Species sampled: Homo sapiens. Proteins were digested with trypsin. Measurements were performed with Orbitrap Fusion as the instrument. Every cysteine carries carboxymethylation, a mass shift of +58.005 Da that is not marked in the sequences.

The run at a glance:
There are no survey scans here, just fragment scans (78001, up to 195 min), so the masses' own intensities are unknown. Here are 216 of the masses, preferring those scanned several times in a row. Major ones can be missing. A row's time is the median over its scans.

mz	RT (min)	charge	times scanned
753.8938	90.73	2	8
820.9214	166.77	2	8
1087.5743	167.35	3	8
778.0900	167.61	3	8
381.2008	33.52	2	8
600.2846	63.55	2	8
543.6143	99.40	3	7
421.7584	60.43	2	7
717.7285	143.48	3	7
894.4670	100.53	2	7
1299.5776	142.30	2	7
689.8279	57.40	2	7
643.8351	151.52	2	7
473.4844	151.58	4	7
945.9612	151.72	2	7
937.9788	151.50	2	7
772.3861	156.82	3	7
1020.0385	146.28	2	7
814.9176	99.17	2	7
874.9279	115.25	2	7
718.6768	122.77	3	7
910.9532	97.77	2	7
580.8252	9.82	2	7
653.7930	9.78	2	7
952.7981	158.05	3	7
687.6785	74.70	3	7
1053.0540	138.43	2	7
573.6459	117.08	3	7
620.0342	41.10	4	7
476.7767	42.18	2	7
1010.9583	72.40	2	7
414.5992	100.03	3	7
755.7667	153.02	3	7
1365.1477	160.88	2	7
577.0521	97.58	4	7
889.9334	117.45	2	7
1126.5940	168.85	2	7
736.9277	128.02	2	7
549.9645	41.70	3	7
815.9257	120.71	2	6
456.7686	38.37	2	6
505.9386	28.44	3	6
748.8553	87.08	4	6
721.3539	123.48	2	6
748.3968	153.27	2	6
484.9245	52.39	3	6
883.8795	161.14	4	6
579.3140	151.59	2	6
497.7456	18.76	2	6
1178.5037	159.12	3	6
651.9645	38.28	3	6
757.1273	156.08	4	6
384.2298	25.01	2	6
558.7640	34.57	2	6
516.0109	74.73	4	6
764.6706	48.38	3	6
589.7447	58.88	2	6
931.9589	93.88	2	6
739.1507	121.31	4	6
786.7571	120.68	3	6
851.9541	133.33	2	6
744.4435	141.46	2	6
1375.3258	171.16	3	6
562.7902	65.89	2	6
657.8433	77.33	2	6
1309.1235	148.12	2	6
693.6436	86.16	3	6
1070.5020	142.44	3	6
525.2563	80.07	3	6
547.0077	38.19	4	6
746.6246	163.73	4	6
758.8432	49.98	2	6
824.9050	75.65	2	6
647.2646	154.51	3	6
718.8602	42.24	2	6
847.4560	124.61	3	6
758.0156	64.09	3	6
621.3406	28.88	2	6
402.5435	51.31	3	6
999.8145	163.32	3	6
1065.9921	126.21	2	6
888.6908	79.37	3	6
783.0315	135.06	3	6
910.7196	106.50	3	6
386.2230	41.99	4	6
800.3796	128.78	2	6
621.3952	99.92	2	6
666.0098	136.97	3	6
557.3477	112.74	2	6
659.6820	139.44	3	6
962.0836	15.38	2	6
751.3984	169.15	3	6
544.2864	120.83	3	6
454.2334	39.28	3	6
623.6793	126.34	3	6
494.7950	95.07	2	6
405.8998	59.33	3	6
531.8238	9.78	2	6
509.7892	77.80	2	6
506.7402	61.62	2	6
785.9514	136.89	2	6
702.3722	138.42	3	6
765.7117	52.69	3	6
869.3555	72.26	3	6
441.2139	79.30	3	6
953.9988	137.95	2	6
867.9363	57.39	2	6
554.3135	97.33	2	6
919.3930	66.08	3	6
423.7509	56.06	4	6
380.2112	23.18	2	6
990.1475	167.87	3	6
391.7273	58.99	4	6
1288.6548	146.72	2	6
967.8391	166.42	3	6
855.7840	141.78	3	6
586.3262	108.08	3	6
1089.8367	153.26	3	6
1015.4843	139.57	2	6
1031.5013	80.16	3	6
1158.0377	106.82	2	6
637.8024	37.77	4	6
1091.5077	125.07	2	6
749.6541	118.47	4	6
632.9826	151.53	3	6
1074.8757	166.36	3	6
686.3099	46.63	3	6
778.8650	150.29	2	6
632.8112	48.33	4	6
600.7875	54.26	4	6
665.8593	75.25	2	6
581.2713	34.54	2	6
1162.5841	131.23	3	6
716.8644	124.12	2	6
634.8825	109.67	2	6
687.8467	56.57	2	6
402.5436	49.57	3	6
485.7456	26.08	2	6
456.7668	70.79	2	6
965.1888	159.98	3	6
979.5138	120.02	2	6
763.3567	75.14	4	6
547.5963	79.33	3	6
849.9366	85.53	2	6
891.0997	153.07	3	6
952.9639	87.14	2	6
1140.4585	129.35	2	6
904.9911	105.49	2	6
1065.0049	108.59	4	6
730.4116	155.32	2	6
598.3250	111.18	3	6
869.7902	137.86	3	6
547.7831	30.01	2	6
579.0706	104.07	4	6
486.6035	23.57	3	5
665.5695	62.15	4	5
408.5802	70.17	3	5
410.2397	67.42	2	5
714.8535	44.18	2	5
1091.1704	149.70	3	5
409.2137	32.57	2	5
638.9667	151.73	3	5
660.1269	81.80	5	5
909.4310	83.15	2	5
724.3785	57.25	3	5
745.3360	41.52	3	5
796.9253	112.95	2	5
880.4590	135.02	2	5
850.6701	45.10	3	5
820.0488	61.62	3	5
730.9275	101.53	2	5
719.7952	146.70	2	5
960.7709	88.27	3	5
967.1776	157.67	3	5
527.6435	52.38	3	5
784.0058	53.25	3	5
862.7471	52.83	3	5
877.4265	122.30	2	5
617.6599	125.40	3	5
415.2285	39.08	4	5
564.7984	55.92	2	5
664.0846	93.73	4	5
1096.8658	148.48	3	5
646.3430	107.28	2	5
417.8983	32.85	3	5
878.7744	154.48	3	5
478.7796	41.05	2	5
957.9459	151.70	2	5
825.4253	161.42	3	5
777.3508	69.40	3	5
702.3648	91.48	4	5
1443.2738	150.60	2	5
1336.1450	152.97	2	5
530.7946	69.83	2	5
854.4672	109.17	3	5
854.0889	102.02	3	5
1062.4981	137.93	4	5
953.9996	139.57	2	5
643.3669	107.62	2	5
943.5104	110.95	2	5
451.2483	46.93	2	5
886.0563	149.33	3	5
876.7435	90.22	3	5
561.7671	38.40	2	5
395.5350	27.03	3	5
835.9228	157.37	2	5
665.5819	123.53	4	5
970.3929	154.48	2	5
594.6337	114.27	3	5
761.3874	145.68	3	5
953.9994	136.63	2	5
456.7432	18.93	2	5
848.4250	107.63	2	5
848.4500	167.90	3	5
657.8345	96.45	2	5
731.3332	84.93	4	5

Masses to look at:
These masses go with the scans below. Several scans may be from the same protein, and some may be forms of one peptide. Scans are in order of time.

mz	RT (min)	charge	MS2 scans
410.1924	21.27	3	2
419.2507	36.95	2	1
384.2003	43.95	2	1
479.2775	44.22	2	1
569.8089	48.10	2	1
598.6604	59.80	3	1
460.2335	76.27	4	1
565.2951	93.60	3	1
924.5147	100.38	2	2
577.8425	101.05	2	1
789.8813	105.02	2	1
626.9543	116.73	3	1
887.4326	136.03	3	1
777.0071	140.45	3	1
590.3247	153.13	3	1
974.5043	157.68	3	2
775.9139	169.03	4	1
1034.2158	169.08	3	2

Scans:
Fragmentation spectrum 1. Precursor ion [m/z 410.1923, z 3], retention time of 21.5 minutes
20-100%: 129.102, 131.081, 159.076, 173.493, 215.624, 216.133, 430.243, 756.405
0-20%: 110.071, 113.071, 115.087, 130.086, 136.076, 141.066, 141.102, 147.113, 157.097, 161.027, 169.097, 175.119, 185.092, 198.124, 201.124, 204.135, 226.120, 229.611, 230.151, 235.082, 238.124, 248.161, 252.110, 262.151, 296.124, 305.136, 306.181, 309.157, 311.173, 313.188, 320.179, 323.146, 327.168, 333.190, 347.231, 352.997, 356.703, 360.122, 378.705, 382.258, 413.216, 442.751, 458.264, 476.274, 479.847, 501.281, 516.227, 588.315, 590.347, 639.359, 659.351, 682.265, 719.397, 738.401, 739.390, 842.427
Fragment matches:
147.113	y1
248.161	y2
347.231	y3
476.274	y4
323.146	b3
682.265	b6
129.102	y1-H2O
130.086	y1-NH3
230.151	y2-H2O
458.264	y4-H2O
842.427	y8-CH4SO
305.136	b3-H2O
110.071	Imm-H
Best candidate: ANHPM[+15.9949]DAEVTK - probable, 90%
From: AP-2 complex subunit alpha-1 (AP2A1, O95782)
Likely also present: ASPSKPASAPASR (3+), giving b2 159.076, y1 175.119, y2 262.151, y3 333.190, y4 430.243, y5 501.281, y6 588.315, y7 659.351, y8 756.405

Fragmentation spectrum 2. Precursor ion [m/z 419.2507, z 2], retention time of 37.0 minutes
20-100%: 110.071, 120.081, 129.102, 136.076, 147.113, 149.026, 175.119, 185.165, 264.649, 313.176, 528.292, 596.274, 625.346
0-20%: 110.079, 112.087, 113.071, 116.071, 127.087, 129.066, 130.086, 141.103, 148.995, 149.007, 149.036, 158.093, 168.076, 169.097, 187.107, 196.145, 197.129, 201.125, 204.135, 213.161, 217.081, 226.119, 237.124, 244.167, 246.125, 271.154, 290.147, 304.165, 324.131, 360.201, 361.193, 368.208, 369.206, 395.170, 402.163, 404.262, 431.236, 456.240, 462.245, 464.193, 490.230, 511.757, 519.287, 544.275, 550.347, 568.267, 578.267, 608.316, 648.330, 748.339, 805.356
Fragment matches:
175.119	y1
360.201	y3
431.236	y4
528.292	y5
264.649	y5^2
625.346	y6
313.176	y6^2
213.161	b2
158.093	y1-NH3
608.316	y6-NH3
185.165	a2
112.087	Imm-R-NH3
Best candidate: LVPPAQGR - confident, 99%
From: E3 ubiquitin-protein ligase TRIM9 (TRIM9, Q9C026)

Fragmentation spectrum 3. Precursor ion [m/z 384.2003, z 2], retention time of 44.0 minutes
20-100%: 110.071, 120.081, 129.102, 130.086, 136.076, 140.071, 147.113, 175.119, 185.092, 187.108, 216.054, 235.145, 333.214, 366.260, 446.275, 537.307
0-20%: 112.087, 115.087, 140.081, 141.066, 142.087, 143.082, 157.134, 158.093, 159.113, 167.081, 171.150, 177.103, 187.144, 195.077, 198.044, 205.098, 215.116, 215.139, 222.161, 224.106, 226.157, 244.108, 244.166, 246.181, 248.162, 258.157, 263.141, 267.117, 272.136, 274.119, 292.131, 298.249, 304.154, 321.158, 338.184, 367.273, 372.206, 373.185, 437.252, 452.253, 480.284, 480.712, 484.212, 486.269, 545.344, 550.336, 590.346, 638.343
Fragment matches:
147.113	y1
246.181	y2
333.214	y3
480.284	y4
537.307	y5
638.343	y6
129.102	y1-H2O
130.086	y1-NH3
274.119	int GFS-H2O
292.131	int GFS
120.081	Imm-F
Best candidate: ETGFSVK - confident, 99%
From: Tyrosine-protein phosphatase non-receptor type 2 (PTPN2, P17706)

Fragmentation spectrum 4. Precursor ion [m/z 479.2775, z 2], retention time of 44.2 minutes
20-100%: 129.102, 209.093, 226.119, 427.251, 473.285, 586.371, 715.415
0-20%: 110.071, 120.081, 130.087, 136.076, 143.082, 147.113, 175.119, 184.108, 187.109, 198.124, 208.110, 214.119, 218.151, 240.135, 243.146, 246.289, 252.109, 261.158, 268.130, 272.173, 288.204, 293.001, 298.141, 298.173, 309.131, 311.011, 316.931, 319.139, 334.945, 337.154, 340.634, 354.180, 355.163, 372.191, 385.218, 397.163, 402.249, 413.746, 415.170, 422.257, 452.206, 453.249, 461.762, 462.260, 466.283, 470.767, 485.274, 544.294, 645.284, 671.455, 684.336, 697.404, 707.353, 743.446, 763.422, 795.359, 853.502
Fragment matches:
175.119	y1
288.204	y2
402.249	y3
473.285	y4
586.371	y5
715.415	y6
422.257	y7^2
243.146	b2
372.191	b3
485.274	b4
385.218	y3-NH3
697.404	y6-H2O
413.746	y7-NH3^2
226.119	b2-NH3
354.180	b3-H2O
355.163	b3-NH3
470.767	prec-NH3^2
Best candidate: NKELANIR - confident, 99%
From: AP-2 complex subunit alpha-1 (AP2A1, O95782) (or a close relative)

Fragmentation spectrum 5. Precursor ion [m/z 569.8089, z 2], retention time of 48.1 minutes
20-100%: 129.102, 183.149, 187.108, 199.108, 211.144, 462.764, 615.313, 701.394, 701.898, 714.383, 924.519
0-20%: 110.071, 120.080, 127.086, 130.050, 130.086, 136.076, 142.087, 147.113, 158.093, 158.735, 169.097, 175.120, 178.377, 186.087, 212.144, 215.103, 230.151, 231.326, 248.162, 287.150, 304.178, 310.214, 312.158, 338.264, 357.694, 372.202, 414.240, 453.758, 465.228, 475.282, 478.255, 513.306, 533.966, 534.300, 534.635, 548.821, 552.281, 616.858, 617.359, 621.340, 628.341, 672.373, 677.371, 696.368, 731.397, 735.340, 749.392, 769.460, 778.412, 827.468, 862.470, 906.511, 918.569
Fragment matches:
147.113	y1
248.162	y2
478.255	y4
615.313	y5
714.383	y6
357.694	y6^2
827.468	y7
414.240	y7^2
924.519	y8
462.764	y8^2
215.103	b2
312.158	b3
129.102	y1-H2O
130.086	y1-NH3
230.151	y2-H2O
696.368	y6-H2O
906.511	y8-H2O
453.758	y8-H2O^2
187.108	a2
183.149	int PI-CO
211.144	int PI
310.214	int VPI
110.071	Imm-H
Best candidate: DVPIVHTETK - confident, 99%
From: Protein 4.1 (EPB41, P11171)

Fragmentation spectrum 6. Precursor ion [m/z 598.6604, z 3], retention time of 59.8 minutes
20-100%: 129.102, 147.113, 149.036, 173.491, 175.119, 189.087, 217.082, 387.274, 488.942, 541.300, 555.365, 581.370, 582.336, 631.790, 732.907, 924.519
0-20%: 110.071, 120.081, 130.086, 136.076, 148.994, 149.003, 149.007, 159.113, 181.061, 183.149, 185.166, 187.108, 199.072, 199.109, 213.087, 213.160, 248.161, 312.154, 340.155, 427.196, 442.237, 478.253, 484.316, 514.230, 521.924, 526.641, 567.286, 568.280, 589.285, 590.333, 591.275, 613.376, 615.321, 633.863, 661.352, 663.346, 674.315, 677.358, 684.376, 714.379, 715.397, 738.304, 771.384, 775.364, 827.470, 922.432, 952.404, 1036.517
Compared with scan 5, the neutral mass is about 655.36 Da heavier. Shared peaks include scan 5's y1, y2, y4, y5, y6, y7 and y8.
Fragment matches:
147.113	y1
248.161	y2
478.253	y4
615.321	y5
714.379	y6
827.470	y7
924.519	y8
633.863	y11^2
684.376	y12^2
732.907	y13^2
488.942	y13^3
217.082	b2
771.384	b7
590.333	b11^2
129.102	y1-H2O
130.086	y1-NH3
199.072	b2-H2O
312.154	b3-H2O
189.087	a2
541.300	int PTKDV
677.358	int PIVHTE
110.071	Imm-H
Best candidate: SEIPTKDVPIVHTETK - confident, 99%
From: Protein 4.1 (EPB41, P11171)

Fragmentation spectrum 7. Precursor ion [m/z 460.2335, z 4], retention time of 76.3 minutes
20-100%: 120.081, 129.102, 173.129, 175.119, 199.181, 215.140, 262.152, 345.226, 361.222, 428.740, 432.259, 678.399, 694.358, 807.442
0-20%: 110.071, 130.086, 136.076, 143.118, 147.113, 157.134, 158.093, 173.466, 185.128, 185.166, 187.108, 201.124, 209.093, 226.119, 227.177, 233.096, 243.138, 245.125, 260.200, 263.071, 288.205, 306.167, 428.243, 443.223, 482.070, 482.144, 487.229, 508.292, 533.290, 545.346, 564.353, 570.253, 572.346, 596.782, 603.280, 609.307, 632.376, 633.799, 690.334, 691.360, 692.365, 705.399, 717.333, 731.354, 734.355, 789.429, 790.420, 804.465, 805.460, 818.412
Fragment matches:
175.119	y1
262.152	y2
361.222	y3
432.259	y4
545.346	y5
632.376	y6
692.365	y12^2
570.253	b5
717.333	b6
158.093	y1-NH3
245.125	y2-NH3
226.119	b2-NH3
603.280	int PDDFK
120.081	Imm-F
Best candidate: KNPDDFKTCVSLAVSR - confident, 99%
From: AP-2 complex subunit alpha-1 (AP2A1, O95782)
Likely also present: LIGEYGLR (2+), giving b2 227.177, y2 288.205, y3 345.226, y4 508.292, y6 694.358, y7 807.442

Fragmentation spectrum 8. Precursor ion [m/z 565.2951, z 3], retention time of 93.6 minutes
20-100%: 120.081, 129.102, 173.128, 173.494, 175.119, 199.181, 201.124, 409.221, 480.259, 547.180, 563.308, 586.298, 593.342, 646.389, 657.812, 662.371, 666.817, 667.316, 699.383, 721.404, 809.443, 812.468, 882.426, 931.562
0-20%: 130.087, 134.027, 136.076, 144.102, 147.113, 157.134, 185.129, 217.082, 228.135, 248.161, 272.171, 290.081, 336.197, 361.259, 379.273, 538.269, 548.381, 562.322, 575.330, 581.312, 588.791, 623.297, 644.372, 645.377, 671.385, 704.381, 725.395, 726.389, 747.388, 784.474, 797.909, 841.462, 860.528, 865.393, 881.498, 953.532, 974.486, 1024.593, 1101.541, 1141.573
Fragment matches:
175.119	y1
409.221	y3
480.259	y4
593.342	y5
721.404	y6
882.426	y7
747.388	y12^2
797.909	y13^2
201.124	b2
586.298	b5
699.383	b6
812.468	b7
1101.541	b9
704.381	y6-NH3
865.393	y7-NH3
173.128	a2
671.385	a6
784.474	a7
136.076	Imm-Y
Best candidate: VTNRDIICQIAYAR - confident, 99%
From: Large ribosomal subunit protein uL18 (RPL5, P46777)

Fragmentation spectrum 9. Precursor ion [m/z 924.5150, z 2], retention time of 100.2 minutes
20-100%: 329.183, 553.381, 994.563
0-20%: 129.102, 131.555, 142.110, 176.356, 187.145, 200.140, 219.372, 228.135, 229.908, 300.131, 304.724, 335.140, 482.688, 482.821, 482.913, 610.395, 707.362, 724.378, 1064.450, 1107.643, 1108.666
Fragment matches:
553.381	y5
610.395	y6
994.563	y10
1107.643	y11
329.183	b3
129.102	y1-H2O
187.145	a2
200.140	int LN-CO
228.135	int LN
300.131	int NGQ
Best candidate: TLNINGQIPTGEGPPLVK - probable, 90%
From: Protein 4.1 (EPB41, P11171)

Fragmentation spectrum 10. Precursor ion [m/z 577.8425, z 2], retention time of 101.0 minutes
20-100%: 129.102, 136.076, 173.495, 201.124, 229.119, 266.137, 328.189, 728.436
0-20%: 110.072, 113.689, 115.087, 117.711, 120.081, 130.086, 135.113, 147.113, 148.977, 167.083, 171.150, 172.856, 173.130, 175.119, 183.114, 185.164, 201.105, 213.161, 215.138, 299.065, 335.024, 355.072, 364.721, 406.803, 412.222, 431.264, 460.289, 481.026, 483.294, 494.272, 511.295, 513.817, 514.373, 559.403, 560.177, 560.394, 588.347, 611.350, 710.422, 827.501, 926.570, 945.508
Fragment matches:
147.113	y1
431.264	y4
728.436	y7
364.721	y7^2
827.501	y8
926.570	y9
229.119	b2
328.189	b3
611.350	b6
129.102	y1-H2O
130.086	y1-NH3
710.422	y7-H2O
201.124	a2
185.164	int IV-CO
213.161	int IV
412.222	int PSLN
Best candidate: DIVVPSLNVAK - confident, 99%
From: Exocyst complex component 3 (EXOC3, O60645)

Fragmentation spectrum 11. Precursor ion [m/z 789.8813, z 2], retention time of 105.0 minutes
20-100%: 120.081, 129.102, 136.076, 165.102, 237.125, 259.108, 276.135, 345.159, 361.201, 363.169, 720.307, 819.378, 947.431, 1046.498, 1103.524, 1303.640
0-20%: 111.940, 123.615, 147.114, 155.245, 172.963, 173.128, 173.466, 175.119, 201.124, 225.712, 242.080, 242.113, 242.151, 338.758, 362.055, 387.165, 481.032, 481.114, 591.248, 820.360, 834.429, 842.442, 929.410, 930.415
Fragment matches:
175.119	y1
361.201	y2
591.248	y4
720.307	y5
819.378	y6
947.431	y7
1046.498	y8
1303.640	y11
276.135	b2
363.169	b3
1103.524	b10
929.410	y7-H2O
930.415	y7-NH3
259.108	b2-NH3
345.159	b3-H2O
842.442	b8-NH3
173.128	int SI-CO
201.124	int SI
120.081	Imm-F
Best candidate: FQSIGVQVEDDWR - confident, 99%
From: Disks large-associated protein 4 (DLGAP4, Q9Y2H0)

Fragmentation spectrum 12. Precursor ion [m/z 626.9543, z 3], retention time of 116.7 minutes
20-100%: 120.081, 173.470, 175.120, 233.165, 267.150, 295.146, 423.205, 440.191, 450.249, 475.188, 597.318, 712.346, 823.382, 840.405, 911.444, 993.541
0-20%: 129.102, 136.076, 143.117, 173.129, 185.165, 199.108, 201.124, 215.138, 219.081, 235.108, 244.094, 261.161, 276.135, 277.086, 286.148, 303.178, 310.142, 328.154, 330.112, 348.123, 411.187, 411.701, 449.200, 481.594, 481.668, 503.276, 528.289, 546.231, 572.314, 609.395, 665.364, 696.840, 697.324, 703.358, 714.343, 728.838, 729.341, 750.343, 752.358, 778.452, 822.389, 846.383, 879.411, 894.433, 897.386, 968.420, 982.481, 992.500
Fragment matches:
175.120	y1
303.178	y2
450.249	y3
597.318	y4
712.346	y5
840.405	y6
911.444	y7
982.481	y8
728.838	y12^2
295.146	b2
423.205	b3
750.343	b6
897.386	b7
968.420	b8
822.389	y6-H2O
823.382	y6-NH3
411.701	y6-H2O^2
696.840	y12-CH4SO^2
267.150	a2
199.108	int PT
219.081	int M[+15.9949]A
244.094	int QD
276.135	int FQ
277.086	int EM[+15.9949]
310.142	int PTE-H2O
328.154	int PTE
330.112	int EM[+15.9949]A-H2O
348.123	int EM[+15.9949]A
475.188	int PTEM[+15.9949]
120.081	Imm-F
Best candidate: FFQPTEM[+15.9949]AAQDFFQR - confident, 99%
From: AP-2 complex subunit alpha-1 (AP2A1, O95782)

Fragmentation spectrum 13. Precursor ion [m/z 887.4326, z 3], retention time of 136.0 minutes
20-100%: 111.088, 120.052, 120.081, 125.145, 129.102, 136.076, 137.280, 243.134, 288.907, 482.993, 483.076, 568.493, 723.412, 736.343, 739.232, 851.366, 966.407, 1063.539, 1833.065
Fragment matches:
736.343	y7
851.366	y8
966.407	y9
723.412	b7
1063.539	b11
243.134	int LE
120.081	Imm-F
136.076	Imm-Y
Best candidate: QPPLSTVPADGYILELDDGN[+0.9840]GGQFR - possible, 55%
From: E3 ubiquitin-protein ligase TRIM9 (TRIM9, Q9C026), if the peptide is right

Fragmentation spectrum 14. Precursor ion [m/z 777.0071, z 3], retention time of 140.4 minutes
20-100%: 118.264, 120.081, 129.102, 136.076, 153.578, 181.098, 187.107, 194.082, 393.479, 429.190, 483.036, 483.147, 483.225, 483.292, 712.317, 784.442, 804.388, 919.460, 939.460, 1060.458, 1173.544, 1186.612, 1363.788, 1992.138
Fragment matches: none made
Best candidate: unassigned

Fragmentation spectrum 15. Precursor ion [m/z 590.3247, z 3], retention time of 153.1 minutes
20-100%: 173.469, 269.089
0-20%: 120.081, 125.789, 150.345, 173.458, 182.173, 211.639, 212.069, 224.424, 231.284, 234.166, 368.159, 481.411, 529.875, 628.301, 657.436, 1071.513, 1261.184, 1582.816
Fragment matches:
657.436	y6
212.069	b2
269.089	b3
368.159	b4
120.081	Imm-F
Best candidate: N[-17.0265]NGVLFENQLLQIGVK - unlikely, 20%; NN[-17.0265]GVLFENQLLQIGVK - unlikely, 20%
Positional isomers that this scan does not fully resolve.
From: AP-2 complex subunit alpha-1 (AP2A1, O95782), if the peptide is right

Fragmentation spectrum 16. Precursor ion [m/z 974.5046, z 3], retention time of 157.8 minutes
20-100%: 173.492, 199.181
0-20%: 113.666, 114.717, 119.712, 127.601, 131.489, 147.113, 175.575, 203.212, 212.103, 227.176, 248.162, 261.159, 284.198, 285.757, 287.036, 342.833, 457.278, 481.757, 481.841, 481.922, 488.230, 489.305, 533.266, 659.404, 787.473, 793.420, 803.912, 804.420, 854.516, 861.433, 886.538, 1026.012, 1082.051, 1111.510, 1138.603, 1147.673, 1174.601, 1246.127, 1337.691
Fragment matches:
147.113	y1
248.162	y2
489.305	y4
659.404	y6
787.473	y8
886.538	y9
803.912	y15^2
861.433	y16^2
1082.051	y20^2
1246.127	y24^2
227.176	b2
284.198	b3
854.516	b9-H2O
199.181	a2
804.420	y15^2 13C
Best candidate: LLGFGSALLDNVDPNPENFVGAGIIQTK plus a sodium ion in place of a proton (+21.982 Da), site not determined - possible, 40%
From: AP-2 complex subunit alpha-1 (AP2A1, O95782), if the peptide is right

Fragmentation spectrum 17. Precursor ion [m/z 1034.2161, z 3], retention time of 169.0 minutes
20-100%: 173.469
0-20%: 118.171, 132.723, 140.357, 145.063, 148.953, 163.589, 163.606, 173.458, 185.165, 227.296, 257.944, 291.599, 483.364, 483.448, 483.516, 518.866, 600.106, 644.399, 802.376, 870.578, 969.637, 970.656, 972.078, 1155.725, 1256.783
Fragment matches:
644.399	y6
870.578	y8
969.637	y9
1155.725	y11
1256.783	y12
802.376	b7
185.165	a2
Best candidate: VLCELADLQDKEVGDGTTSVVIIAAELLK - possible, 60%
From: T-complex protein 1 subunit alpha (TCP1, P17987), if the peptide is right

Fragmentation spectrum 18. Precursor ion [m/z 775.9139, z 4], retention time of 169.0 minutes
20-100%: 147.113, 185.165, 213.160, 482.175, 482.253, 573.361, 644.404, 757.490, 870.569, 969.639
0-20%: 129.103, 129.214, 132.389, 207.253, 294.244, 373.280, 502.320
Fragment matches:
147.113	y1
373.280	y3
502.320	y4
573.361	y5
644.404	y6
757.490	y7
870.569	y8
969.639	y9
213.160	b2
129.103	y1-H2O
185.165	a2
Best candidate: VLCELADLQDKEVGDGTTSVVIIAAELLK - probable, 90%
From: T-complex protein 1 subunit alpha (TCP1, P17987)

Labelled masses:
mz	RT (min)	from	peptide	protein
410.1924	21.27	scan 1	ANHPM[+15.9949]DAEVTK	AP2A1
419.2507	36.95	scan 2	LVPPAQGR	TRIM9
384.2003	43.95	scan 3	ETGFSVK	PTPN2
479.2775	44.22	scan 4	NKELANIR	AP2A1 (or a close relative)
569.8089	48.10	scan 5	DVPIVHTETK	EPB41
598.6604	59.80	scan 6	SEIPTKDVPIVHTETK	EPB41
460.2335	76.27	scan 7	KNPDDFKTCVSLAVSR	AP2A1
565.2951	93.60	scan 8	VTNRDIICQIAYAR	RPL5
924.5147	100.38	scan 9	TLNINGQIPTGEGPPLVK	EPB41
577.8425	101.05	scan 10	DIVVPSLNVAK	EXOC3
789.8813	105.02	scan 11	FQSIGVQVEDDWR	DLGAP4
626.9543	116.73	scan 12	FFQPTEM[+15.9949]AAQDFFQR	AP2A1
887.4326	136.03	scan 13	QPPLSTVPADGYILELDDGN[+0.9840]GGQFR (uncertain)	TRIM9, if the peptide is right
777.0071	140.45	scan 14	unlabelled	-
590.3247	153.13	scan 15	N[-17.0265]NGVLFENQLLQIGVK (only a guess)	AP2A1, if the peptide is right
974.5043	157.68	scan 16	LLGFGSALLDNVDPNPENFVGAGIIQTK with a sodium ion in place of a proton (+21.982 Da); the site is not settled (only a guess)	AP2A1, if the peptide is right
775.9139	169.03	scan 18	VLCELADLQDKEVGDGTTSVVIIAAELLK	TCP1
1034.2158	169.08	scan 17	VLCELADLQDKEVGDGTTSVVIIAAELLK (uncertain)	TCP1, if the peptide is right

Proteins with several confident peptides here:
- Scans 1, 4, 7 and 12: 4 peptides of AP-2 complex subunit alpha-1 (AP2A1, O95782). These scans cover residues 34-41, 217-232, 864-878 and 895-905 of its 977 residues. 1 of the peptides could also come from a close relative. Scans 15 and 16 may belong here too.
- Scans 5, 6 and 9: 3 peptides of Protein 4.1 (EPB41, P11171). These scans cover residues 716-733 and 748-763 of its 864 residues.